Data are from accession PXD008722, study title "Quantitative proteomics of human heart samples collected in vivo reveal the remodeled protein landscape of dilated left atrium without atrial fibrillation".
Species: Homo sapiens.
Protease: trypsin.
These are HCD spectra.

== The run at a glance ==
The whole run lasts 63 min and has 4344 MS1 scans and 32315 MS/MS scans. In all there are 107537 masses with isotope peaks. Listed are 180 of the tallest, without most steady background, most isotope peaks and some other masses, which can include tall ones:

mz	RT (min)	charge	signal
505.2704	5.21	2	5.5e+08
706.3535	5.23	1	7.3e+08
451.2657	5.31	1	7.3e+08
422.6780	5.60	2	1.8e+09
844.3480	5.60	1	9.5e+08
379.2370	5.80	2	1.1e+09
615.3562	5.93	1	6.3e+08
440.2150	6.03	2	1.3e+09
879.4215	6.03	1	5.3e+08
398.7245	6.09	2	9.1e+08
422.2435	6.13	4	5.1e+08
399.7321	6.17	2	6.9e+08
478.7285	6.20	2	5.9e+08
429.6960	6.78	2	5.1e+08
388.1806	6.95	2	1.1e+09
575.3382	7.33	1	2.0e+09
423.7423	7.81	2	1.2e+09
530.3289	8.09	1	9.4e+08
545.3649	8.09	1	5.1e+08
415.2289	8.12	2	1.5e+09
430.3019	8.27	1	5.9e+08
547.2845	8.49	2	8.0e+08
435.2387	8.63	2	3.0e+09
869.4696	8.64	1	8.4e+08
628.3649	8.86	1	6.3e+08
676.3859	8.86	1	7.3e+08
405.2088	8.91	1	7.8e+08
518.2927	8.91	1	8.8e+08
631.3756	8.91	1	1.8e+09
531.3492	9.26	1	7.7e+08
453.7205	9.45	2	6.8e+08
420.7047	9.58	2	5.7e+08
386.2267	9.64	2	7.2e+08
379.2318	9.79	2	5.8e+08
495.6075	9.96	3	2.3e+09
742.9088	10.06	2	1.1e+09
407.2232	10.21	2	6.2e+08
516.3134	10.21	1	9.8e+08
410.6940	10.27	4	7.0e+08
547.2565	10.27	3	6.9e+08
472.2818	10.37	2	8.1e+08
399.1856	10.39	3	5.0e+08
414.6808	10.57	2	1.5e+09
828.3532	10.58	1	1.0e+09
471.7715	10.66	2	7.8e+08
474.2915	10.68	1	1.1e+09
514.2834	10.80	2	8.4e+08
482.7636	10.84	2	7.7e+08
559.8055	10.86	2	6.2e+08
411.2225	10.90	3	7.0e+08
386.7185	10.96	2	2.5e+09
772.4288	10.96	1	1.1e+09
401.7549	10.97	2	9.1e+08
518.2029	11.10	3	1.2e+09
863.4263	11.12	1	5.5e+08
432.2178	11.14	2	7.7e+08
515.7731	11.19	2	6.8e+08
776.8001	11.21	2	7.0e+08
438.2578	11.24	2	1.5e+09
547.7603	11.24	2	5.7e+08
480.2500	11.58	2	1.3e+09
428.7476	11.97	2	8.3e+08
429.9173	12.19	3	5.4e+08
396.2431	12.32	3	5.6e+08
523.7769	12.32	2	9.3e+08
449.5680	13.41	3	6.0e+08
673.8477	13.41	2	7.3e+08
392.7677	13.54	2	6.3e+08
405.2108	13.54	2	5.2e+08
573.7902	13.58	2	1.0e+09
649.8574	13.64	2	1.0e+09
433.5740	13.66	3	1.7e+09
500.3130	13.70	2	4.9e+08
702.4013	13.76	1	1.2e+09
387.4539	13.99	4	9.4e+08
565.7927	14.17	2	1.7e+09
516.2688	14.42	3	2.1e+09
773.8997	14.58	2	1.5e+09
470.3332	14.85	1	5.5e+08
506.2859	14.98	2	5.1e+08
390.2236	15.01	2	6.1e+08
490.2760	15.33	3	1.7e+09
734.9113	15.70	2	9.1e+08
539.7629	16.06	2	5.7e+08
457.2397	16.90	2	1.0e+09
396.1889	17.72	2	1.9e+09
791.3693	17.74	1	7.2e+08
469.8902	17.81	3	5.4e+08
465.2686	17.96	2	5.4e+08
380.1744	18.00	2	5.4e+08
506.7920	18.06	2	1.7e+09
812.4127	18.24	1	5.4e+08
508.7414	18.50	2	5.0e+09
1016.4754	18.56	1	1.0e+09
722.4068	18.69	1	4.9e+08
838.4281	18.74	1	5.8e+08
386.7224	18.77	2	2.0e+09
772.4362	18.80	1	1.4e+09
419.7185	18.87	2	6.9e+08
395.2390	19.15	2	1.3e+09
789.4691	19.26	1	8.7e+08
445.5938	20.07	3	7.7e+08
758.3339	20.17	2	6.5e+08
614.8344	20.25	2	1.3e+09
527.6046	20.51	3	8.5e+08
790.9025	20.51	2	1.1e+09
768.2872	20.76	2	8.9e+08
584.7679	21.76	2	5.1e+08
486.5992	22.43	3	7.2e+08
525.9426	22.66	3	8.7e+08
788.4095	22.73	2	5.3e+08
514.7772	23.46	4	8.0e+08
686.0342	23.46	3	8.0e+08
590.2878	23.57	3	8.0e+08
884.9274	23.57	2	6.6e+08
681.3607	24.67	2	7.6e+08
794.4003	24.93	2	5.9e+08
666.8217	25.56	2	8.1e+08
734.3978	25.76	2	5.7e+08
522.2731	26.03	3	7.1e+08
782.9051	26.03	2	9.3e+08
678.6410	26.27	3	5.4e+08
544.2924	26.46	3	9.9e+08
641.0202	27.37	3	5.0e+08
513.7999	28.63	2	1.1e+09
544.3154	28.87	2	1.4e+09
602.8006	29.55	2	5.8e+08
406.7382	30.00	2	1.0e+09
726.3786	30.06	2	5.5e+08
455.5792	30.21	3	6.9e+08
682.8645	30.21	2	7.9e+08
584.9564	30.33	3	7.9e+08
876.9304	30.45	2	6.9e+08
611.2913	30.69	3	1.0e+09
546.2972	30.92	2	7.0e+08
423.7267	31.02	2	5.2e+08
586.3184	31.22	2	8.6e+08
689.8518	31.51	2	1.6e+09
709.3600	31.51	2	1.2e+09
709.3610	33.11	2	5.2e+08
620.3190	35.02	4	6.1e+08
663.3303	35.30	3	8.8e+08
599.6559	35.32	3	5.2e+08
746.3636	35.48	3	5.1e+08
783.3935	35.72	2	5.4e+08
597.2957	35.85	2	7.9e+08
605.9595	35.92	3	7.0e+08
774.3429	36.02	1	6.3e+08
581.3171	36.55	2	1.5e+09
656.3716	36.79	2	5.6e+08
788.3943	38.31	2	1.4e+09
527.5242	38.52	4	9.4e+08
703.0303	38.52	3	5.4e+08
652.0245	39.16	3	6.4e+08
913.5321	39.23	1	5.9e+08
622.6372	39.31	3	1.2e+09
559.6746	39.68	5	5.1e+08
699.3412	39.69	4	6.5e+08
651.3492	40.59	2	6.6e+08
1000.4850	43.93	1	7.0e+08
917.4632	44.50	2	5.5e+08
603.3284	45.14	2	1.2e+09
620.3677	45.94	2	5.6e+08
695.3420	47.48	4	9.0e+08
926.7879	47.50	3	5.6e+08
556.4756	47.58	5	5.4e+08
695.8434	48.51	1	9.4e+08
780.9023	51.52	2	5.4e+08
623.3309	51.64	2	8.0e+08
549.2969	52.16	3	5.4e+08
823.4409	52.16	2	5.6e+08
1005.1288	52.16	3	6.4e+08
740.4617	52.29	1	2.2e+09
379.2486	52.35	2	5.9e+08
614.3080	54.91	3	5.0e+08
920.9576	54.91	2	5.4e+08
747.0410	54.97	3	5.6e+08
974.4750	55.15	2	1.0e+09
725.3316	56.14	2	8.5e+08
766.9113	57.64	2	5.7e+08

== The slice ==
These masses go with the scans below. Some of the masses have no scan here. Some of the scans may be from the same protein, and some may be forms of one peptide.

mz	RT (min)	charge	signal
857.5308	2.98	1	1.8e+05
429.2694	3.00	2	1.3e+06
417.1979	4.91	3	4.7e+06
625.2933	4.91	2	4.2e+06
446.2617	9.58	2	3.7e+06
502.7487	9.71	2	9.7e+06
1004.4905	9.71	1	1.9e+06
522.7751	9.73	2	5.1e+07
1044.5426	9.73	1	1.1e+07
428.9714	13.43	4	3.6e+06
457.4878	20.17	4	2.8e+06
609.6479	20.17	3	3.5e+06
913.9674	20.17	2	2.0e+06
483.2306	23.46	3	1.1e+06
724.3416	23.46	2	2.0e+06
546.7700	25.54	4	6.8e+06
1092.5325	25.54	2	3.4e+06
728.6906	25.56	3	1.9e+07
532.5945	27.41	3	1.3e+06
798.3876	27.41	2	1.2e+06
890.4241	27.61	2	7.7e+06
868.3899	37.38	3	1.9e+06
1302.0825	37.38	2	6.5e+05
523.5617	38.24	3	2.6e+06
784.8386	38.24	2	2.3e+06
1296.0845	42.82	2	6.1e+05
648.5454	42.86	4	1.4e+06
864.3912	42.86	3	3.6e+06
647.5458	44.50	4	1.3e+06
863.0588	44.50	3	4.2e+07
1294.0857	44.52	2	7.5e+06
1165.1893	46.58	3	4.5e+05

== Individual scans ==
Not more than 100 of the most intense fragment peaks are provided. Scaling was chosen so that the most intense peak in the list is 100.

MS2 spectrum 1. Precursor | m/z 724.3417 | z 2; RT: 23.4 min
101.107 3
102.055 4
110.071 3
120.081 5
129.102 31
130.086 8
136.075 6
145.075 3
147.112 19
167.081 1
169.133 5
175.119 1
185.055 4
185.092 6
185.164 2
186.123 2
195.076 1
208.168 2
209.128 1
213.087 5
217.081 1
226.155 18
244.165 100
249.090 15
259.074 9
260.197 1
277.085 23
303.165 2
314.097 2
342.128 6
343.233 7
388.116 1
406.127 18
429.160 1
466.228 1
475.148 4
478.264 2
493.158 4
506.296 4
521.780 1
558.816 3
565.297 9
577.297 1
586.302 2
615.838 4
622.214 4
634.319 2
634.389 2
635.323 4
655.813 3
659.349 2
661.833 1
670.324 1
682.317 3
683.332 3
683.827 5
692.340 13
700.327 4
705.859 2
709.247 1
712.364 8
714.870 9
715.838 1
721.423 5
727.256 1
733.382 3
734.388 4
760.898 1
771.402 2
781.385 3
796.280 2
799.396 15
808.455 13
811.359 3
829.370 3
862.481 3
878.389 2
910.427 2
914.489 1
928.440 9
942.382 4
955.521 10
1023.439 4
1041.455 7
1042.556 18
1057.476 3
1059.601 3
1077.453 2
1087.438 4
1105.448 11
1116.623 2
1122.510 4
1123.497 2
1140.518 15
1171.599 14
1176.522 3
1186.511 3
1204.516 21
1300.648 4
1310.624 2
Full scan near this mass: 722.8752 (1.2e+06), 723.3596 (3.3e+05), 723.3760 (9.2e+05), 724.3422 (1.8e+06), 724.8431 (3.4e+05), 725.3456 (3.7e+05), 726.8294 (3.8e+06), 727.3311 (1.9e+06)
Peak identities:
- y1 +K, 147.112
- y2 +P, 244.165
- y3 +V, 343.233
- y4 +Y, 506.296
- y5 +K, 634.389
- y6 +S, 721.423
- y7 +S, 808.455
- y8 +F, 955.521
- y8(2+), 478.264
- y9 +S, 1042.556
- y9(2+), 521.780
- y10 +E, 1171.599
- y10(2+), 586.302
- y11 +E, 1300.648
- b2 +M[+15.9949]E, 277.085
- b3 +E, 406.127
- b4 +S, 493.158
- b6 +FS, 727.256
- b8 +SK, 942.382
- b9 +Y, 1105.448
- b10 +V, 1204.516
- y1-H2O, 129.102
- y1-NH3, 130.086
- y2-H2O, 226.155
- y10-H2O(2+), 577.297
- b2-CH4SO, 213.087
- b2-H2O, 259.074
- b3-CH4SO, 342.128
- b3-H2O, 388.116
- b4-CH4SO, 429.160
- b4-H2O, 475.148
- b5-H2O, 622.214
- b6-H2O, 709.247
- b7-H2O, 796.280
- b8-CH4SO, 878.389
- b9-CH4SO, 1041.455
- b9-H2O, 1087.438
- b10-CH4SO, 1140.518
- b10-H2O, 1186.511
- a2, 249.090
- a9, 1077.453
- a10, 1176.522
- precursor-CH4SO(2+), 692.340
- int(ES), 217.081
- int(SSK), 303.165
- int(SSKY), 466.228
- K immonium, 101.107
- E immonium, 102.055
- F immonium, 120.081
- Y immonium, 136.075
Top hit: M[+15.9949]EESFSSKYVPK, 0.99
Protein: Lamina-associated polypeptide 2, isoforms beta/gamma (TMPO, P42167)

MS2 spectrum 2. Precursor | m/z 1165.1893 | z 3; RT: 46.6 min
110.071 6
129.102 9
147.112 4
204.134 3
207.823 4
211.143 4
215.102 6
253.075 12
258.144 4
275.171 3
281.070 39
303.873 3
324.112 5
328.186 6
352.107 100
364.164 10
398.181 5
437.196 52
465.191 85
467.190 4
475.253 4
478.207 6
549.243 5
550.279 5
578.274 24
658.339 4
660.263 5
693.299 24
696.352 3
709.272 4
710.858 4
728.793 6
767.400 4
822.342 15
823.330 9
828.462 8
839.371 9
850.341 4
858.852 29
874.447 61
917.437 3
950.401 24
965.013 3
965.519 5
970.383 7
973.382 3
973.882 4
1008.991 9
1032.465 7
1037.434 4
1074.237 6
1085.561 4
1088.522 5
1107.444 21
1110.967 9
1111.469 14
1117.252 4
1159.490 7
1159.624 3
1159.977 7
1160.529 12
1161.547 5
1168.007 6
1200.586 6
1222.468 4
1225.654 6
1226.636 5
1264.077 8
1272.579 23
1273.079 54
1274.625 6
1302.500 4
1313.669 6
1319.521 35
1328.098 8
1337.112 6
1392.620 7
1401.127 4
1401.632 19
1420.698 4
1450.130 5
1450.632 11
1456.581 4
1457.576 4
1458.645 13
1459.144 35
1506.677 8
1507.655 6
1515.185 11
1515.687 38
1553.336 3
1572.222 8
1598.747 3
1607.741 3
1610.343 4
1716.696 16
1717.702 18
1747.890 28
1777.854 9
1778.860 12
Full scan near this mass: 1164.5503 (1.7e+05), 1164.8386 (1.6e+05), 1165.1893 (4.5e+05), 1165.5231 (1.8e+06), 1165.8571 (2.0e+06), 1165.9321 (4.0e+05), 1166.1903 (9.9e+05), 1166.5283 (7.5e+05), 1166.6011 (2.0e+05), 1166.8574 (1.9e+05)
Peak identities:
- y1 +K, 147.112
- y2 +G, 204.134
- y3 +C[+57.0215], 364.164
- y4 +N, 478.207
- y5 +A, 549.243
- y6 +C[+57.0215], 709.272
- y8 +FN, 970.383
- y9 +H, 1107.444
- y10 +D, 1222.468
- y11 +P, 1319.521
- y11(2+), 660.263
- y12 +H, 1456.581
- y12(2+), 728.793
- y14 +PY, 1716.696
- y14(2+), 858.852
- y16(2+) +ND, 973.382
- y17(2+) +K, 1037.434
- y18(2+) +F, 1110.967
- y21(2+) +PLI, 1272.579
- y23(2+) +EQ, 1401.127
- y24(2+) +D, 1458.645
- y25(2+) +I, 1515.185
- b2 +C[+39.9949]H, 281.070
- b3 +A, 352.107
- b4 +I, 465.191
- b5 +I, 578.274
- b6 +D, 693.299
- b7 +E, 822.342
- b8 +Q, 950.401
- b10 +PL, 1160.529
- b12 +IF, 1420.698
- b15 +KND, 1777.854
- y1-H2O, 129.102
- y11-NH3, 1302.500
- y14-NH3(2+), 850.341
- y22-NH3(2+), 1328.098
- y23-NH3(2+), 1392.620
- y24-NH3(2+), 1450.130
- y25-NH3(2+), 1506.677
- b8-NH3(2+), 467.190
- a2, 253.075
- a3, 324.112
- a4, 437.196
- a5, 550.279
- int(PL), 211.143
- int(PYH), 398.181
- H immonium, 110.071
- y16(2+)+i, 973.882
- y18(2+)+i, 1111.469
- y21(2+)+i, 1273.079
- y24-NH3(2+)+i, 1450.632
- y12+i, 1457.576
- y24(2+)+i, 1459.144
- y25(2+)+i, 1515.687
- y14+i, 1717.702
- b15+i, 1778.860
Top hit: C[+39.9949]HAIIDEQPLIFKNDPYHPDHFNC[+57.0215]ANC[+57.0215]GK, 0.75
Protein: LIM and senescent cell antigen-like-containing domain protein 1 (LIMS1, P48059), if the peptide is right

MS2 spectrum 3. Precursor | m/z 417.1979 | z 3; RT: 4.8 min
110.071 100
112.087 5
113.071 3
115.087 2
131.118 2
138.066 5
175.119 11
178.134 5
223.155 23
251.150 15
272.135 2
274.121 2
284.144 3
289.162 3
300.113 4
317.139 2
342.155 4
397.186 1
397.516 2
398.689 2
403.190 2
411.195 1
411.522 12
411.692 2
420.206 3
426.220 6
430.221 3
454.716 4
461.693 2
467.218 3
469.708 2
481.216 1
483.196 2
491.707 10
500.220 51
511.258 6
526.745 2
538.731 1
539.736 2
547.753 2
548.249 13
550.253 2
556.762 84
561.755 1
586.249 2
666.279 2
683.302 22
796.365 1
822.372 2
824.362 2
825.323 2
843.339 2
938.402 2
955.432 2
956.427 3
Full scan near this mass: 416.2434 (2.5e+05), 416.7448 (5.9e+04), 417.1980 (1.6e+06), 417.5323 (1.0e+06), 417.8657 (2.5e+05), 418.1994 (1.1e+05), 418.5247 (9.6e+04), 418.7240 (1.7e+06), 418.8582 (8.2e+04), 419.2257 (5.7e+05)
Peak identities:
- y1 +R, 175.119
- y2 +N, 289.162
- y3 +H, 426.220
- y4 +C[+57.0215], 586.249
- y5 +P, 683.302
- y5(2+), 342.155
- y6(2+) +R, 420.206
- y7(2+) +C[+57.0215], 500.220
- y8(2+) +L, 556.762
- b2 +HL, 251.150
- b4(2+) +C[+57.0215]R, 284.144
- b6 +PC[+57.0215], 824.362
- b7(2+) +H, 481.216
- y2-NH3, 272.135
- y5-NH3, 666.279
- y6-NH3, 822.372
- y6-NH3(2+), 411.692
- y7-NH3(2+), 491.707
- y8-NH3(2+), 548.249
- b4-NH3, 550.253
- a2, 223.155
- a6, 796.365
- precursor-H2O(3+), 411.195
- precursor-NH3(3+), 411.522
- int(LC[+57.0215]), 274.121
- int(C[+57.0215]R), 317.139
- int(LC[+57.0215]R), 430.221
- H immonium, 110.071
- R-NH3 immonium, 112.087
Top hit: HLC[+57.0215]RPC[+57.0215]HNR, 0.99
Protein: LIM and senescent cell antigen-like-containing domain protein 1 (LIMS1, P48059) (or a close relative)

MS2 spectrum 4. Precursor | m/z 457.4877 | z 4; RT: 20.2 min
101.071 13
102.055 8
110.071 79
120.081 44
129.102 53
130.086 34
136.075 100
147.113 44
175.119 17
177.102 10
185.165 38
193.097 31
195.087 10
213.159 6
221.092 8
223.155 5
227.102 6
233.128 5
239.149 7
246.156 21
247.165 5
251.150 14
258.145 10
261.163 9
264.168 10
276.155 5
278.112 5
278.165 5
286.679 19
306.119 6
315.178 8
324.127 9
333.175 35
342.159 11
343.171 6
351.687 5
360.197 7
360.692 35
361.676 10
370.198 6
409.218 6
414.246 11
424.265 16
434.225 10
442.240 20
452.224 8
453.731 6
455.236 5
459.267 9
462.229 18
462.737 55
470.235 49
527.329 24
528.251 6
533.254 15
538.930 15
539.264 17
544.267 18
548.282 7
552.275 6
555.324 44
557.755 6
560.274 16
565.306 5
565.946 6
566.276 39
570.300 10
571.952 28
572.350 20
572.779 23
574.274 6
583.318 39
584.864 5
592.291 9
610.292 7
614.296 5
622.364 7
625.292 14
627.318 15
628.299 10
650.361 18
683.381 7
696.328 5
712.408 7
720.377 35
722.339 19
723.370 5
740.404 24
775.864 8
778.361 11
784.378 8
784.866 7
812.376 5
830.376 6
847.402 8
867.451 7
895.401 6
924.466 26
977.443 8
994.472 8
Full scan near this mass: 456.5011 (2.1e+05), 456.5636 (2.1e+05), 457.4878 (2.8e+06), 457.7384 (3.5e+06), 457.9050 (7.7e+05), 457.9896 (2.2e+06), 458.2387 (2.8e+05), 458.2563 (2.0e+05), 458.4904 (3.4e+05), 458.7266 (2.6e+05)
Peak identities:
- y1 +K, 147.113
- y2 +E, 276.155
- y3 +G, 333.175
- y4 +H, 470.235
- y5 +L, 583.318
- y6 +H, 720.377
- y6(2+), 360.692
- y7 +F, 867.451
- y7(2+), 434.225
- y8 +G, 924.466
- y8(2+), 462.737
- y9(2+) +Y, 544.267
- y10(2+) +G, 572.779
- y14(3+), 538.930
- y15(3+) +V, 571.952
- b2 +LV, 213.159
- b5 +RGE, 555.324
- b5(2+), 278.165
- b6 +Q, 683.381
- b7 +G, 740.404
- y1-H2O, 129.102
- y1-NH3, 130.086
- y2-H2O, 258.145
- y4-H2O, 452.224
- y5-H2O, 565.306
- y6-H2O(2+), 351.687
- y8-H2O(2+), 453.731
- y11-NH3(2+), 628.299
- b7-NH3, 723.370
- b11-NH3(2+), 614.296
- a2, 185.165
- a5, 527.329
- a7, 712.408
- int(GY-CO), 193.097
- int(HG), 195.087
- int(GY), 221.092
- int(HL-CO), 223.155
- int(HL), 251.150
- int(GYG), 278.112
- int(HGE-H2O), 306.119
- int(HGE), 324.127
- int(RGE), 343.171
- int(VRGE), 442.240
- int(GFHL), 455.236
- Q immonium, 101.071
- E immonium, 102.055
- H immonium, 110.071
- F immonium, 120.081
- Y immonium, 136.075
- y14(3+)+i, 539.264
Top hit: LVRGEQGYGFHLHGEK, 0.99
Protein: Na(+)/H(+) exchange regulatory cofactor NHE-RF2 (NHERF2, Q15599)

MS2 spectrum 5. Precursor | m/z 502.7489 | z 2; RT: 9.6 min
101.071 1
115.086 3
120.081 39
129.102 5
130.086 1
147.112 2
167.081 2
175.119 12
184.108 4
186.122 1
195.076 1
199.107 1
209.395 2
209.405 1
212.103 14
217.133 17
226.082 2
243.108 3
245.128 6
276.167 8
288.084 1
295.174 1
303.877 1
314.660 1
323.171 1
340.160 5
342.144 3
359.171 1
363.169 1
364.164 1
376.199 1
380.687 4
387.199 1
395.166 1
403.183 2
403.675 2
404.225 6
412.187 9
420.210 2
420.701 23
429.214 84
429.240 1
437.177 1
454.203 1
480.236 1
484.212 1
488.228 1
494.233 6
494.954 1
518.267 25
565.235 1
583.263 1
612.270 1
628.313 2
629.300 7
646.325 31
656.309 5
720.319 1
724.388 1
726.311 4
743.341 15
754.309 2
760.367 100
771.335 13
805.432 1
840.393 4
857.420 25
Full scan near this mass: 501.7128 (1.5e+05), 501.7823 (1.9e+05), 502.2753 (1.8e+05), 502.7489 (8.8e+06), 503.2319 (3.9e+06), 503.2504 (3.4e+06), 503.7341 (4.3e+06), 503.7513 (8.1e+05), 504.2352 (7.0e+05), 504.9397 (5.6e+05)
Peak identities:
- y1 +R, 175.119
- y2 +T, 276.167
- y3 +Q, 404.225
- y4 +N, 518.267
- y5 +Q, 646.325
- y6 +N, 760.367
- y6(2+), 380.687
- y7 +P, 857.420
- y7(2+), 429.214
- b2 +FP, 245.128
- b3 +N, 359.171
- y3-NH3, 387.199
- y5-H2O, 628.313
- y5-NH3, 629.300
- y5-H2O(2+), 314.660
- y6-NH3, 743.341
- y7-NH3, 840.393
- y7-H2O(2+), 420.210
- y7-NH3(2+), 420.701
- b3-NH3, 342.144
- b5-H2O, 583.263
- a2, 217.133
- precursor-NH3(2+), 494.233
- int(PN-CO), 184.108
- int(PN), 212.103
- int(NQ), 243.108
- int(PNQ), 340.160
- int(PNQN), 454.203
- Q immonium, 101.071
- F immonium, 120.081
Top hit: FPNQNQTR, 0.99
Protein: Cytochrome c oxidase subunit 6B1 (COX6B1, P14854)

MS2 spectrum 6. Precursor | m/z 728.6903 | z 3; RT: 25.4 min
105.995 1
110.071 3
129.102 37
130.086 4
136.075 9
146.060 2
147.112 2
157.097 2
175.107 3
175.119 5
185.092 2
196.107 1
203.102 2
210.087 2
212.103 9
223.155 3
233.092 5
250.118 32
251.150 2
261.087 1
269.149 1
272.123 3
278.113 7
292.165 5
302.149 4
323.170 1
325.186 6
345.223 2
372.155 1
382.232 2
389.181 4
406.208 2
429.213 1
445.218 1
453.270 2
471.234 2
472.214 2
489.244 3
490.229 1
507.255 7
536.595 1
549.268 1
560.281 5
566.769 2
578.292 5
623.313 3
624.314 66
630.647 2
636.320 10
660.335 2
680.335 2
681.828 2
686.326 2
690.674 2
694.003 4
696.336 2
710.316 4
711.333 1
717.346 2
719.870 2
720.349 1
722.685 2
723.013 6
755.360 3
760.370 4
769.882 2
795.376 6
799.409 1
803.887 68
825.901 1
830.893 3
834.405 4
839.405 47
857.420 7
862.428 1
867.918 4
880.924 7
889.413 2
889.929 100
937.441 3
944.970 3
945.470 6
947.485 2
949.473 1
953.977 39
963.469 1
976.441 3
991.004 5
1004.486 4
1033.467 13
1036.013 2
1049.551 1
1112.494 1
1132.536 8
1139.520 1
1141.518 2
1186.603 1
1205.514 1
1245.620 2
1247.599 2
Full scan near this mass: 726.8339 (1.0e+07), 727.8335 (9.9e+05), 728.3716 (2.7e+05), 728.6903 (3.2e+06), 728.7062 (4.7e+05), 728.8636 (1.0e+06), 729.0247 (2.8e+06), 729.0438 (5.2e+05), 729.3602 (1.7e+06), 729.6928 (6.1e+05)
Against scan 5, the neutral mass is about 1179.57 Da heavier. Shared peaks include scan 5's y1, y6, y7 and y7(2+).
Peak identities:
- y1 +R, 175.119
- y6, 760.370
- y7 +P, 857.420
- y7(2+), 429.213
- y8 +F, 1004.486
- y10(2+) +SR, 624.314
- y11(2+) +D, 681.828
- y12(2+) +F, 755.360
- y13(2+) +P, 803.887
- y14(2+) +A, 839.405
- y15(2+) +T, 889.929
- y16(2+) +K, 953.977
- y16(3+), 636.320
- y17(3+) +Y, 690.674
- b2 +NY, 278.113
- b3 +K, 406.208
- b4 +T, 507.255
- b5 +A, 578.292
- b8 +PFD, 937.441
- y13-NH3(2+), 795.376
- y14-NH3(2+), 830.893
- y15-H2O(2+), 880.924
- y16-H2O(2+), 944.970
- y16-NH3(2+), 945.470
- b2-NH3, 261.087
- b3-NH3, 389.181
- b4-H2O, 489.244
- b4-NH3, 490.229
- b5-H2O, 560.281
- a2, 250.118
- precursor-H2O(3+), 722.685
- precursor-NH3(3+), 723.013
- int(PN), 212.103
- int(YK), 292.165
- int(QNQT), 472.214
- Y immonium, 136.075
Top hit: NYKTAPFDSRFPNQNQTR, 0.99
Protein: Cytochrome c oxidase subunit 6B1 (COX6B1, P14854)

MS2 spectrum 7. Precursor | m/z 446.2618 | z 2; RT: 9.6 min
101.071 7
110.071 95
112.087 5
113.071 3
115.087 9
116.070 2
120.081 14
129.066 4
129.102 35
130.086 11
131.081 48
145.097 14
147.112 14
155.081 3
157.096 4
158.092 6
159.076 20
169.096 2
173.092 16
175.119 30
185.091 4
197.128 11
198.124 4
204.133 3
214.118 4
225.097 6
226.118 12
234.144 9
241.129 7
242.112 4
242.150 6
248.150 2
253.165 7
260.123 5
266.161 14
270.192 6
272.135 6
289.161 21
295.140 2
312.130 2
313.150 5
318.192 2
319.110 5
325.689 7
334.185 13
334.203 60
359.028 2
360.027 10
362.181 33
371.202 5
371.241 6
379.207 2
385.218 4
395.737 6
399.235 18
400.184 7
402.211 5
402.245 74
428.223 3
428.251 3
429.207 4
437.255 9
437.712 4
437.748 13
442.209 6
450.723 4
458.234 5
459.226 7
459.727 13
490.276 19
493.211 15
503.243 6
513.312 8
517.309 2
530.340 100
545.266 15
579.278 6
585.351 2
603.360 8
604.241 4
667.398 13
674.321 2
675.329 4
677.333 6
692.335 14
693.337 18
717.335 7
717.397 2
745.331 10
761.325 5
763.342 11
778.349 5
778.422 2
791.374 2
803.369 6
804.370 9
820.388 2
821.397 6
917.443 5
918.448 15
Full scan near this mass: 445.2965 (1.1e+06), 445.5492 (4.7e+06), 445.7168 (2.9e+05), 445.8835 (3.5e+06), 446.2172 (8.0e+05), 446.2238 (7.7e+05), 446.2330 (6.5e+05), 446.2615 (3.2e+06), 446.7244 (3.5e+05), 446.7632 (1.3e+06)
Peak identities:
- y1 +R, 175.119
- y2 +N, 289.161
- y3 +L, 402.245
- y4 +K, 530.340
- y5 +H, 667.398
- y5(2+), 334.203
- b3 +[-17.0265]-QIH, 362.181
- b4 +K, 490.276
- b5 +L, 603.360
- b6 +N, 717.397
- y1-NH3, 158.092
- y2-NH3, 272.135
- y3-NH3, 385.218
- y4-NH3, 513.312
- y5-NH3(2+), 325.689
- b5-H2O, 585.351
- a2, 197.128
- a3, 334.185
- precursor-H2O(2+), 437.255
- precursor-NH3(2+), 437.748
- int(HK), 266.161
- Q immonium, 101.071
- H immonium, 110.071
- R-NH3 immonium, 112.087
Top hit: [-17.0265]-QIHKLNR, 0.98
Protein: Sorbin and SH3 domain-containing protein 1 (SORBS1, Q9BX66) (or a close relative)
Another precursor seems to contribute: SATASPQFSSHSK/3 at m/z 445.55, with y1 147.112, b2 159.076, y2 234.144, b3 260.123, y3 371.202, y4 458.234, y5 545.266, y6 692.335, y7 820.388, y8 917.443

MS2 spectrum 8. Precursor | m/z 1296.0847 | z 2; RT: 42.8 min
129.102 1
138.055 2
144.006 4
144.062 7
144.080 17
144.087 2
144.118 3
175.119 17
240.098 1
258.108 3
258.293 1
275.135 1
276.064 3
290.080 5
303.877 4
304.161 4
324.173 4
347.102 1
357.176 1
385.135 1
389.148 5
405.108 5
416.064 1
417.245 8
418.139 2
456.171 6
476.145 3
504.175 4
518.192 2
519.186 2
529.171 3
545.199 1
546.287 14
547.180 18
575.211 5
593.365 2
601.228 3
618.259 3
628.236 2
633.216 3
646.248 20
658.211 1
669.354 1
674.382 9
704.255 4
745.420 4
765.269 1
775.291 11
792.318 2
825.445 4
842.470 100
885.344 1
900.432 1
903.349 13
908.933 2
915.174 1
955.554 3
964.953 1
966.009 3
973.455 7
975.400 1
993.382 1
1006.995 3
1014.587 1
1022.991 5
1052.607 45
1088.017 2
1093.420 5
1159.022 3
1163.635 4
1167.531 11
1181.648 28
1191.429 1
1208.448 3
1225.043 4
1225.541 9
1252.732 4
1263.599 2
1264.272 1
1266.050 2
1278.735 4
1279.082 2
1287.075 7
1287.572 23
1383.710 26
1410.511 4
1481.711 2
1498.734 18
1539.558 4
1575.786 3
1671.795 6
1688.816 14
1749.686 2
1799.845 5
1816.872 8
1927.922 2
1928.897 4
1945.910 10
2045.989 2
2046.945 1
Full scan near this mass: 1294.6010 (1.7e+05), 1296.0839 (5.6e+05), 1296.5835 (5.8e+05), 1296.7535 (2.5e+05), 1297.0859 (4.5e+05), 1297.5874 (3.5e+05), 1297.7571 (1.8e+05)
Peak identities:
- y1 +R, 175.119
- y2 +E, 304.161
- y3 +L, 417.245
- y4 +E, 546.287
- y5 +K, 674.382
- y6 +A, 745.420
- y7 +P, 842.470
- y8 +I, 955.554
- y9 +P, 1052.607
- y10 +E, 1181.648
- y12 +SD, 1383.710
- y13 +D, 1498.734
- y14 +W[+3.9949], 1688.816
- y15 +Q, 1816.872
- y15(2+), 908.933
- y16 +E, 1945.910
- y16(2+), 973.455
- y17(2+) +V, 1022.991
- y19(2+) +C[+57.0215]E, 1167.531
- y20(2+) +D, 1225.043
- b3 +AAD, 258.108
- b4 +C[+57.0215], 418.139
- b5 +E, 547.180
- b6 +V, 646.248
- b7 +E, 775.291
- b8 +Q, 903.349
- b9 +W[+3.9949], 1093.420
- b10 +D, 1208.448
- b12 +SD, 1410.511
- b13 +E, 1539.558
- b15 +PI, 1749.686
- y7-NH3, 825.445
- y10-H2O, 1163.635
- y13-NH3, 1481.711
- y14-NH3, 1671.795
- y15-NH3, 1799.845
- y15-NH3(2+), 900.432
- y16-NH3, 1928.897
- y16-NH3(2+), 964.953
- y19-NH3(2+), 1159.022
- b3-H2O, 240.098
- b5-H2O, 529.171
- b6-H2O, 628.236
- b8-H2O, 885.344
- b10-NH3, 1191.429
- a5, 519.186
- precursor-H2O(2+), 1287.075
- precursor-NH3(2+), 1287.572
- int(DC[+57.0215]), 276.064
- int(C[+57.0215]E), 290.080
- int(ADC[+57.0215]), 347.102
- int(VEQ), 357.176
- int(C[+57.0215]EV), 389.148
- int(DC[+57.0215]E), 405.108
- int(ADC[+57.0215]E), 476.145
- int(DC[+57.0215]EV), 504.175
- int(C[+57.0215]EVE), 518.192
- y20(2+)+i, 1225.541
Top hit: AADC[+57.0215]EVEQW[+3.9949]DSDEPIPAKELER, 0.90
Protein: Glyoxylate reductase/hydroxypyruvate reductase (GRHPR, Q9UBQ7)

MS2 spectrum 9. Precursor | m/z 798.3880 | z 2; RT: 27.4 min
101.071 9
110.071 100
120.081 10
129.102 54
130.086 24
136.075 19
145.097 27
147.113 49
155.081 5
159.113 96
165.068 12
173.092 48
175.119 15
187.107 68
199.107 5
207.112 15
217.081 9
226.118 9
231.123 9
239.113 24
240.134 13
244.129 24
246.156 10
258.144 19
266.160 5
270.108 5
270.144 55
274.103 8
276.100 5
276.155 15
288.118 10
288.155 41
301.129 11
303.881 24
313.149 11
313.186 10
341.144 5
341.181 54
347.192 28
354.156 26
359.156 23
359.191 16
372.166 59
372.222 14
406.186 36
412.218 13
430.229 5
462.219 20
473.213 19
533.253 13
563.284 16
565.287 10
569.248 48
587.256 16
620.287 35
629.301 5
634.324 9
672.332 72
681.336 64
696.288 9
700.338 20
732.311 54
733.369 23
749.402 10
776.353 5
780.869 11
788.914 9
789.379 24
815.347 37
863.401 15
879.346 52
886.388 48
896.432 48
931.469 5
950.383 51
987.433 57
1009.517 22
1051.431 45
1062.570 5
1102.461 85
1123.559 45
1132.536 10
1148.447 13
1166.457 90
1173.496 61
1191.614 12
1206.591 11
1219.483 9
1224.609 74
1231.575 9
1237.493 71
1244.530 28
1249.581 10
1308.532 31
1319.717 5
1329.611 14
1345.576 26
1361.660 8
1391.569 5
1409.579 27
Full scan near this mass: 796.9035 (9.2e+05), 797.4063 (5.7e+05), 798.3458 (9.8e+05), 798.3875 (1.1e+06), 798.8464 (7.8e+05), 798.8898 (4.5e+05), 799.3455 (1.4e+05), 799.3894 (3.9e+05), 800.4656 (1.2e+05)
Peak identities:
- y1 +K, 147.113
- y2 +E, 276.155
- y3 +A, 347.192
- y4 +D, 462.219
- y5 +A, 533.253
- y6 +S, 620.287
- y7 +L, 733.369
- y8 +Y, 896.432
- y9 +L, 1009.517
- y10 +N, 1123.559
- y11 +T, 1224.609
- y12 +H, 1361.660
- y12(2+), 681.336
- b3 +AYH, 372.166
- b4 +T, 473.213
- b5 +N, 587.256
- b6 +L, 700.338
- b7 +Y, 863.401
- b11, 1249.581
- y1-H2O, 129.102
- y1-NH3, 130.086
- y2-H2O, 258.144
- y11-H2O, 1206.591
- y12-H2O(2+), 672.332
- b3-H2O, 354.156
- b5-H2O, 569.248
- b11-H2O, 1231.575
- a2, 207.112
- precursor-H2O(2+), 789.379
- int(SAD), 274.103
- H immonium, 110.071
- Y immonium, 136.075
Top hit: AYHTNLYLSADAEK, 0.99
Protein: Cytosolic 5'-nucleotidase 1A (NT5C1A, Q9BXI3)

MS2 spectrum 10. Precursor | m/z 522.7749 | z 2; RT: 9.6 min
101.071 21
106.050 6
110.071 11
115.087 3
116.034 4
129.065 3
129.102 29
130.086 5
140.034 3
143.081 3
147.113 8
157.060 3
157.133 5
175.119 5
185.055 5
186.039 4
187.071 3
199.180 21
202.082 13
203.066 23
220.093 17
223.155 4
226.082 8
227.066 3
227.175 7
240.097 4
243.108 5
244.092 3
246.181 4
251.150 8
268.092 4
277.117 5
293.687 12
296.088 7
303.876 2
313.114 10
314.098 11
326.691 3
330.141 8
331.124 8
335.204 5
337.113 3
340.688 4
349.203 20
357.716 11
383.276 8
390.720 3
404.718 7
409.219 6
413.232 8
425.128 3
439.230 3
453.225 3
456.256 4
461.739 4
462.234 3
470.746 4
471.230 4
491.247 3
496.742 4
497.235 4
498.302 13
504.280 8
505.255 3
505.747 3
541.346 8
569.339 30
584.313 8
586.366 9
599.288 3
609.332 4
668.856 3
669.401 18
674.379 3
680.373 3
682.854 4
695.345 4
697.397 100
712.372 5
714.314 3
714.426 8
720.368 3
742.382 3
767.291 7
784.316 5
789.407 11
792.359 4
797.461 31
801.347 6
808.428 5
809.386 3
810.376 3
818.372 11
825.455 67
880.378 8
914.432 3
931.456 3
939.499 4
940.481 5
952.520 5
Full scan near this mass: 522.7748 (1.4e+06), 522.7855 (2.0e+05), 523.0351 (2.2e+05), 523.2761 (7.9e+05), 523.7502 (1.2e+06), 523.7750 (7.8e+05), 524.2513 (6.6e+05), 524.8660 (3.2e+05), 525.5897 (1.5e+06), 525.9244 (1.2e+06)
Peak identities:
- y1 +S, 106.050
- y2 +N, 220.093
- y7, 818.372
- y8 +L, 931.456
- b2 +LL, 227.175
- b3 +R, 383.276
- b4 +D, 498.302
- b5 +A, 569.339
- b6 +Q, 697.397
- b6(2+), 349.203
- b7 +Q, 825.455
- b7(2+), 413.232
- b8 +N, 939.499
- y2-H2O, 202.082
- y2-NH3, 203.066
- y3-H2O, 330.141
- y3-NH3, 331.124
- y7-NH3, 801.347
- y8-NH3, 914.432
- b6-NH3, 680.373
- b6-NH3(2+), 340.688
- b7-NH3, 808.428
- b7-NH3(2+), 404.718
- b8-NH3(2+), 461.739
- a2, 199.180
- a5, 541.346
- a6, 669.401
- a7, 797.461
- int(DA), 187.071
- int(QN), 243.108
- int(LRDA), 456.256
- int(RDAQ), 471.230
- Q immonium, 101.071
Top hit: LLRDAQQNS, 0.99
Protein: Protein PET100 homolog, mitochondrial (PET100, P0DJ07)

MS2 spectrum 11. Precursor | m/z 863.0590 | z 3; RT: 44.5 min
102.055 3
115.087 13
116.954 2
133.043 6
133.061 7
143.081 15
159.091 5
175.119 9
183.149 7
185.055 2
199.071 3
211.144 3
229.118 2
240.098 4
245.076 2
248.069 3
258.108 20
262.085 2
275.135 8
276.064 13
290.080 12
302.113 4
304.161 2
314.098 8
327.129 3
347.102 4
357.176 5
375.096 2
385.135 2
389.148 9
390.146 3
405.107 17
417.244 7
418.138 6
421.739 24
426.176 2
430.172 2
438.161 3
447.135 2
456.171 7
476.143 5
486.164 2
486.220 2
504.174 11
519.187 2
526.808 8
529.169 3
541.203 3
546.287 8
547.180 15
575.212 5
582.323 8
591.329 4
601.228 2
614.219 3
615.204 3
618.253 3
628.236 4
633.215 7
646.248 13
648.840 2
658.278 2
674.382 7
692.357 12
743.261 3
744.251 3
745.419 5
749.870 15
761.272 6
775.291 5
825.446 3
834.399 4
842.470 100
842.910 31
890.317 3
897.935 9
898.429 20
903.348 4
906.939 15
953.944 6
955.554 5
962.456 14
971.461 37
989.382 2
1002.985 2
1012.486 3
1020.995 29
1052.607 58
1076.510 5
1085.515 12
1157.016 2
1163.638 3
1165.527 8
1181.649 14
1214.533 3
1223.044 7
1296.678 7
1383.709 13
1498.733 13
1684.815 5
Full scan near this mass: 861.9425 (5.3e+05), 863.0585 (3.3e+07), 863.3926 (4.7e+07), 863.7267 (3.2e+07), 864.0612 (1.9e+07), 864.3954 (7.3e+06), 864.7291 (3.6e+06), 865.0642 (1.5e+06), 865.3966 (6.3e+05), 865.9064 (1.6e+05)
Against scan 8, this peptide measures about 4.00 Da lighter. Recurring here: scan 8's y5, y6, y7, y8, y9, y10, y12 and y13. Moved by the same mass, divided by the ion's charge: scan 8's y14 to 1684.815, y15(2+) to 906.939, y16(2+) to 971.461, y17(2+) to 1020.995, y19(2+) to 1165.527.
Peak identities:
- y1 +R, 175.119
- y2 +E, 304.161
- y3 +L, 417.244
- y4 +E, 546.287
- y5 +K, 674.382
- y6 +A, 745.419
- y7 +P, 842.470
- y7(2+), 421.739
- y8 +I, 955.554
- y9 +P, 1052.607
- y9(2+), 526.808
- y10 +E, 1181.649
- y10(2+), 591.329
- y11 +D, 1296.678
- y11(2+), 648.840
- y12 +S, 1383.709
- y12(2+), 692.357
- y13 +D, 1498.733
- y13(2+), 749.870
- y14 +W, 1684.815
- y14(2+), 842.910
- y15(2+) +Q, 906.939
- y16(2+) +E, 971.461
- y17(2+) +V, 1020.995
- y18(2+) +E, 1085.515
- y19(2+) +C[+57.0215], 1165.527
- y20(2+) +D, 1223.044
- b2 +AA, 143.081
- b3 +D, 258.108
- b4 +C[+57.0215], 418.138
- b5 +E, 547.180
- b6 +V, 646.248
- b7 +E, 775.291
- b8 +Q, 903.348
- y7-NH3, 825.446
- y10-H2O, 1163.638
- y10-H2O(2+), 582.323
- y14-NH3(2+), 834.399
- y15-H2O(2+), 897.935
- y15-NH3(2+), 898.429
- y16-H2O(2+), 962.456
- y17-NH3(2+), 1012.486
- y18-H2O(2+), 1076.510
- y19-NH3(2+), 1157.016
- y20-NH3(2+), 1214.533
- b3-H2O, 240.098
- b5-H2O, 529.169
- b6-H2O, 628.236
- a2, 115.087
- a4, 390.146
- a5, 519.187
- a6, 618.253
- int(PI-CO), 183.149
- int(PI), 211.144
- int(EV), 229.118
- int(DE), 245.076
- int(DC[+57.0215]-CO), 248.069
- int(C[+57.0215]E-CO), 262.085
- int(DC[+57.0215]), 276.064
- int(C[+57.0215]E), 290.080
- int(WD), 302.113
- int(ADC[+57.0215]), 347.102
- int(VEQ), 357.176
- int(C[+57.0215]EV), 389.148
- int(DC[+57.0215]E), 405.107
- int(QWD), 430.172
- int(DSDE), 447.135
- int(ADC[+57.0215]E), 476.143
- int(EVEQ), 486.220
- int(DC[+57.0215]EV), 504.174
- E immonium, 102.055
- C(cam) immonium, 133.043
- W immonium, 159.091
Top hit: AADC[+57.0215]EVEQWDSDEPIPAKELER, 0.99
Protein: Glyoxylate reductase/hydroxypyruvate reductase (GRHPR, Q9UBQ7)

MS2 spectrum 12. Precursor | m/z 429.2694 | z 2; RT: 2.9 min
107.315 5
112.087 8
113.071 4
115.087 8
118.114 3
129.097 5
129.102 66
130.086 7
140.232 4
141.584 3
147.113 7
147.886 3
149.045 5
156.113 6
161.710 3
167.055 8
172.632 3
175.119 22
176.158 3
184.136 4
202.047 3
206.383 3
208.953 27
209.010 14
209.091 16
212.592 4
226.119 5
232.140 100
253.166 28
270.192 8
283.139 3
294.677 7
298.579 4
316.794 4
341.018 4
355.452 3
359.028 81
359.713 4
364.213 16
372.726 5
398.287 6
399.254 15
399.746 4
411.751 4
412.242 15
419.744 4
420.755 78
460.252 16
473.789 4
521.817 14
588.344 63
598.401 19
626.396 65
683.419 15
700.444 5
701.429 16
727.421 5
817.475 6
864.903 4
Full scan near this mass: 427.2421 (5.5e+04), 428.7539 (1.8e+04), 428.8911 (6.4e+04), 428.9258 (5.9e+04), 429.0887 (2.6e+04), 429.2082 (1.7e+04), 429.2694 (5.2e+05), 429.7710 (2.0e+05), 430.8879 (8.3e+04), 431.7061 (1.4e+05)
Peak identities:
- y1 +R, 175.119
- y2 +G, 232.140
- y4 +VE, 460.252
- y5 +K, 588.344
- y5(2+), 294.677
- y6(2+) +R, 372.726
- b2 +LR, 270.192
- b3 +K, 398.287
- b5 +VE, 626.396
- b6 +G, 683.419
- y6-NH3, 727.421
- y6-NH3(2+), 364.213
- b2-NH3, 253.166
- a5, 598.401
- precursor-NH3(2+), 420.755
- R-NH3 immonium, 112.087
Top hit: LRKVEGR, 0.95
Protein: Sorting nexin-5 (SNX5, Q9Y5X3)

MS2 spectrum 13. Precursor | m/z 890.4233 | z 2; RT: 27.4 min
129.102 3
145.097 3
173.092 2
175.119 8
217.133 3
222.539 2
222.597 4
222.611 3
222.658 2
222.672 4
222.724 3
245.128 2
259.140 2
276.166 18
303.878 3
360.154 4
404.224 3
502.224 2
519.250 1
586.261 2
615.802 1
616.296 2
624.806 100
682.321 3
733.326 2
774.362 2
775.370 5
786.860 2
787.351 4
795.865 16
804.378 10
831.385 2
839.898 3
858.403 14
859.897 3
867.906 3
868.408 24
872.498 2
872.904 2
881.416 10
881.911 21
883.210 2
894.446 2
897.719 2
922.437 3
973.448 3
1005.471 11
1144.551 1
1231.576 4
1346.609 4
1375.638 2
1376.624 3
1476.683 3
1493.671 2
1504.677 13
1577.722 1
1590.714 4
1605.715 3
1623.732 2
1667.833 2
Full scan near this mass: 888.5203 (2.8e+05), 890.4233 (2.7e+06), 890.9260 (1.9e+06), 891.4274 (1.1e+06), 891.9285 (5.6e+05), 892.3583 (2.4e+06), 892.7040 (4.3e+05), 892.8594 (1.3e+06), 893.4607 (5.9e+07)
Compared with scan 5, this peptide measures about 775.35 Da heavier. The peaks in common include scan 5's y1, y2 and y3.
Peak identities:
- y1 +R, 175.119
- y2 +T, 276.166
- y3 +Q, 404.224
- y4 +N[+0.9840], 519.250
- y7 +PNQ, 858.403
- y8 +F, 1005.471
- y10(2+) +SR, 624.806
- y11(2+) +D, 682.321
- y13(2+) +PF, 804.378
- y14(2+) +A, 839.898
- b2 +TA, 173.092
- b7, 775.370
- b8 +F, 922.437
- b12, 1376.624
- b13 +Q, 1504.677
- b14 +T, 1605.715
- y2-NH3, 259.140
- y4-NH3, 502.224
- y9-NH3, 1144.551
- y10-NH3, 1231.576
- y10-H2O(2+), 615.802
- y10-NH3(2+), 616.296
- y11-NH3, 1346.609
- y12-NH3, 1493.671
- y13-NH3, 1590.714
- y13-NH3(2+), 795.865
- y14-NH3(2+), 831.385
- a2, 145.097
- a8, 894.446
- a13, 1476.683
- a14, 1577.722
- precursor-H2O(2+), 881.416
- precursor-NH3(2+), 881.911
- int(PF-CO), 217.133
- int(PF), 245.128
- int(PFD), 360.154
Top hit: TAPFDSRFPNQN[+0.9840]QTR, 0.65 / TAPFDSRFPNQNQ[+0.9840]TR, 0.35
Protein: Cytochrome c oxidase subunit 6B1 (COX6B1, P14854)

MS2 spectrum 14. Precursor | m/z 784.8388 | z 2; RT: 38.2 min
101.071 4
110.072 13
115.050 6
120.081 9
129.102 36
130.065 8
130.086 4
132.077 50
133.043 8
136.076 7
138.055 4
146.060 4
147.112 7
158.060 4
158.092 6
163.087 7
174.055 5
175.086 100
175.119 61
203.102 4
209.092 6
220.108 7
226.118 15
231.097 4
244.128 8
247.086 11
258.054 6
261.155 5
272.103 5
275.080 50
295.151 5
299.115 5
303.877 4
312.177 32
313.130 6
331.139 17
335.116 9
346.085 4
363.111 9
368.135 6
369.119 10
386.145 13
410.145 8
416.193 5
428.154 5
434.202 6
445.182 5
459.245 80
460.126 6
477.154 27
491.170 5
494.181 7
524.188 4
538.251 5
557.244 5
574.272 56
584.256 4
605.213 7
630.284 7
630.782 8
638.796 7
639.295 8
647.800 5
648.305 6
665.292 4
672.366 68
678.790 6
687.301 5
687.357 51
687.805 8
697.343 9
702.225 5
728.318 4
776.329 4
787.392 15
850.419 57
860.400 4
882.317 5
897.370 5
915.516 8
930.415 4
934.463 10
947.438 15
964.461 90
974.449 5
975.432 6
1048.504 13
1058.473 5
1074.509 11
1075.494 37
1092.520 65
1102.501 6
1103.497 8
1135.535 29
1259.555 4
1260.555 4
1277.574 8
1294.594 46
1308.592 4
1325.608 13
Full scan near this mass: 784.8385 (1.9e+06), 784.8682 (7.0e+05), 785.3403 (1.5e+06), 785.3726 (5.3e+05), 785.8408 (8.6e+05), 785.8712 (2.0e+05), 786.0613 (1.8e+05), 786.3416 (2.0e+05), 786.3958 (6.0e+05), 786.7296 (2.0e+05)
Peak identities:
- y1 +R, 175.119
- y2 +H, 312.177
- y3 +F, 459.245
- y4 +D, 574.272
- y5 +L, 687.357
- y6 +Y, 850.419
- y7 +N, 964.461
- y8 +Q, 1092.520
- y9 +W[+15.9949], 1294.594
- y9(2+), 647.800
- b2 +NC[+57.0215], 275.080
- b3 +W[+15.9949], 477.154
- b4 +Q, 605.213
- b6 +NY, 882.317
- y1-NH3, 158.092
- y2-NH3, 295.151
- y4-NH3, 557.244
- y7-NH3, 947.438
- y8-H2O, 1074.509
- y8-NH3, 1075.494
- y8-NH3(2+), 538.251
- y9-NH3, 1277.574
- y9-H2O(2+), 638.796
- b2-NH3, 258.054
- b3-NH3, 460.126
- b5-NH3, 702.225
- a2, 247.086
- precursor-NH3(2+), 776.329
- int(W[+15.9949]Q), 331.139
- int(C[+57.0215]W[+15.9949]-CO), 335.116
- int(C[+57.0215]W[+15.9949]), 363.111
- int(W[+15.9949]QN), 445.182
- int(C[+57.0215]W[+15.9949]Q), 491.170
- Q immonium, 101.071
- H immonium, 110.072
- F immonium, 120.081
- C(cam) immonium, 133.043
- Y immonium, 136.076
- y9-H2O(2+)+i, 639.295
- y9(2+)+i, 648.305
Top hit: NC[+57.0215]W[+15.9949]QNYLDFHR, 0.90
Protein: Cytochrome c oxidase subunit 6B1 (COX6B1, P14854)

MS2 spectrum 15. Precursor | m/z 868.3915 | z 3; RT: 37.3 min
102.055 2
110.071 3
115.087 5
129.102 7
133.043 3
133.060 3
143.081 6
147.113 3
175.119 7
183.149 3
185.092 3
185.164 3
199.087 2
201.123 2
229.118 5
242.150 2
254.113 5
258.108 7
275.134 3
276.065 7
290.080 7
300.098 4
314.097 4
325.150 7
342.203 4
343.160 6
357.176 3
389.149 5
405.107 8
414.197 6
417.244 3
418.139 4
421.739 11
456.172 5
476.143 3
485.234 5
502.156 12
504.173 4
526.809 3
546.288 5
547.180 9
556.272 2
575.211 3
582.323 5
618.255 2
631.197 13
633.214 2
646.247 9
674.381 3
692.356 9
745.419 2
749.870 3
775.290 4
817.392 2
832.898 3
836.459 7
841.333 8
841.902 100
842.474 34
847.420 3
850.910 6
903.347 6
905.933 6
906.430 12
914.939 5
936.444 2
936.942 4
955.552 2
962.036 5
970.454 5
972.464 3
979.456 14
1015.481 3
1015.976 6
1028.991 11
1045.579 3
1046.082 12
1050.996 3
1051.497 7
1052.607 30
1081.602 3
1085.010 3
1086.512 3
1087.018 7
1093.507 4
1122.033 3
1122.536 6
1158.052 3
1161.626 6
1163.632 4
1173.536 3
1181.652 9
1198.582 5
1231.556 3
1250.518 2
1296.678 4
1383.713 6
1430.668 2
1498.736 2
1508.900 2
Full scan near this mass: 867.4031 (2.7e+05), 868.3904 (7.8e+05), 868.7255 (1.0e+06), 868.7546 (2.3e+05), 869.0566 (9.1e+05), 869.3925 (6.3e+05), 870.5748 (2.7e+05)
Compared with scan 11, the neutral mass is about 16.00 Da heavier. The peaks in common include that scan's y9, y9(2+), y10, y11, y12, y12(2+), y13 and y13(2+). Shifted by that mass, divided by the ion's charge: that scan's y14(2+) to 850.910, y15(2+) to 914.939, y16(2+) to 979.456, y17(2+) to 1028.991, y18(2+) to 1093.507.
Peak identities:
- y1 +R, 175.119
- y3 +LE, 417.244
- y4 +E, 546.288
- y5 +K, 674.381
- y6 +A, 745.419
- y7 +P, 842.474
- y7(2+), 421.739
- y8 +I, 955.552
- y9 +P, 1052.607
- y9(2+), 526.809
- y10 +E, 1181.652
- y11 +D, 1296.678
- y12 +S, 1383.713
- y12(2+), 692.356
- y13 +D, 1498.736
- y13(2+), 749.870
- y14(2+) +W[+15.9949], 850.910
- y15(2+) +Q, 914.939
- y16(2+) +E, 979.456
- y17(2+) +V, 1028.991
- y18(2+) +E, 1093.507
- y19(2+) +C[+57.0215], 1173.536
- b2 +AA, 143.081
- b3 +D, 258.108
- b4 +C[+57.0215], 418.139
- b5 +E, 547.180
- b6 +V, 646.247
- b7 +E, 775.290
- b8 +Q, 903.347
- y10-H2O, 1163.632
- y10-H2O(2+), 582.323
- y14-H2O(2+), 841.902
- y15-H2O(2+), 905.933
- y15-NH3(2+), 906.430
- y16-H2O(2+), 970.454
- y18-NH3(2+), 1085.010
- a2, 115.087
- a6, 618.255
- int(EV-CO), 201.123
- int(EV), 229.118
- int(DC[+57.0215]), 276.065
- int(C[+57.0215]E), 290.080
- int(VEQ), 357.176
- int(C[+57.0215]EV), 389.149
- int(DC[+57.0215]E), 405.107
- int(ADC[+57.0215]E), 476.143
- int(DC[+57.0215]EV), 504.173
- int(EQW[+15.9949]D), 575.211
- E immonium, 102.055
- C(cam) immonium, 133.043
Top hit: AADC[+57.0215]EVEQW[+15.9949]DSDEPIPAKELER, 0.90
Protein: Glyoxylate reductase/hydroxypyruvate reductase (GRHPR, Q9UBQ7)

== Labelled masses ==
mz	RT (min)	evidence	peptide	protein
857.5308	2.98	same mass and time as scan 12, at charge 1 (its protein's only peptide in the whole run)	LRKVEGR	SNX5 (rests on one peptide)
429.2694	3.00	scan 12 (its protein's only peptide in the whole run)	LRKVEGR	SNX5 (rests on one peptide)
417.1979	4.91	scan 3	HLC[+57.0215]RPC[+57.0215]HNR	LIMS1 (or a close relative)
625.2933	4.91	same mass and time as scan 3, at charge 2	HLC[+57.0215]RPC[+57.0215]HNR	LIMS1 (or a close relative)
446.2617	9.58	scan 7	[-17.0265]-QIHKLNR	SORBS1 (or a close relative)
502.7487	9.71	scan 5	FPNQNQTR	COX6B1
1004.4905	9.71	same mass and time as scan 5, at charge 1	FPNQNQTR	COX6B1
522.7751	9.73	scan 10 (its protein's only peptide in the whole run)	LLRDAQQNS	PET100 (rests on one peptide)
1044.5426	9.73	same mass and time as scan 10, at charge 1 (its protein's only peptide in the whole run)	LLRDAQQNS	PET100 (rests on one peptide)
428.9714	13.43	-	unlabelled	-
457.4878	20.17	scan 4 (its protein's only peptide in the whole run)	LVRGEQGYGFHLHGEK	NHERF2 (rests on one peptide)
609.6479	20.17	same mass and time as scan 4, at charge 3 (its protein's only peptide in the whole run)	LVRGEQGYGFHLHGEK	NHERF2 (rests on one peptide)
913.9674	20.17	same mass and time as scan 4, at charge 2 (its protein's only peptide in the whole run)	LVRGEQGYGFHLHGEK	NHERF2 (rests on one peptide)
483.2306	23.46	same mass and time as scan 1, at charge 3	M[+15.9949]EESFSSKYVPK	TMPO
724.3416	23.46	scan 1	M[+15.9949]EESFSSKYVPK	TMPO
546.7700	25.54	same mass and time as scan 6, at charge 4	NYKTAPFDSRFPNQNQTR	COX6B1
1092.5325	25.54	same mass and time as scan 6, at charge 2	NYKTAPFDSRFPNQNQTR	COX6B1
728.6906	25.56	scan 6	NYKTAPFDSRFPNQNQTR	COX6B1
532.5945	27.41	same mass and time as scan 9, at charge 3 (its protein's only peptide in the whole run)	AYHTNLYLSADAEK	NT5C1A (rests on one peptide)
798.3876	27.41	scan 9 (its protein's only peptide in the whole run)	AYHTNLYLSADAEK	NT5C1A (rests on one peptide)
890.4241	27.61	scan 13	TAPFDSRFPNQN[+0.9840]QTR (site uncertain)	COX6B1
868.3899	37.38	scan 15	AADC[+57.0215]EVEQW[+15.9949]DSDEPIPAKELER	GRHPR
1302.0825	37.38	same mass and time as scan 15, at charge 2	AADC[+57.0215]EVEQW[+15.9949]DSDEPIPAKELER	GRHPR
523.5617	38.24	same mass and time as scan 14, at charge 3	NC[+57.0215]W[+15.9949]QNYLDFHR	COX6B1
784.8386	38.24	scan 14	NC[+57.0215]W[+15.9949]QNYLDFHR	COX6B1
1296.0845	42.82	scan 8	AADC[+57.0215]EVEQW[+3.9949]DSDEPIPAKELER	GRHPR
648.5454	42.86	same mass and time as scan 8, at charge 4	AADC[+57.0215]EVEQW[+3.9949]DSDEPIPAKELER	GRHPR
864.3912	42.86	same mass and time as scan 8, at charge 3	AADC[+57.0215]EVEQW[+3.9949]DSDEPIPAKELER	GRHPR
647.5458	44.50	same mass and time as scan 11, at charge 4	AADC[+57.0215]EVEQWDSDEPIPAKELER	GRHPR
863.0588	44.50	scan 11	AADC[+57.0215]EVEQWDSDEPIPAKELER	GRHPR
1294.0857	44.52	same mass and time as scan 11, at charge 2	AADC[+57.0215]EVEQWDSDEPIPAKELER	GRHPR
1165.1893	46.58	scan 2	C[+39.9949]HAIIDEQPLIFKNDPYHPDHFNC[+57.0215]ANC[+57.0215]GK (uncertain)	LIMS1, if the peptide is right

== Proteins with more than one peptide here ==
- Scans 5, 6, 13 and 14: 4 peptides of Cytochrome c oxidase subunit 6B1 (COX6B1, P14854). These scans cover residues 11-39 of its 86 residues.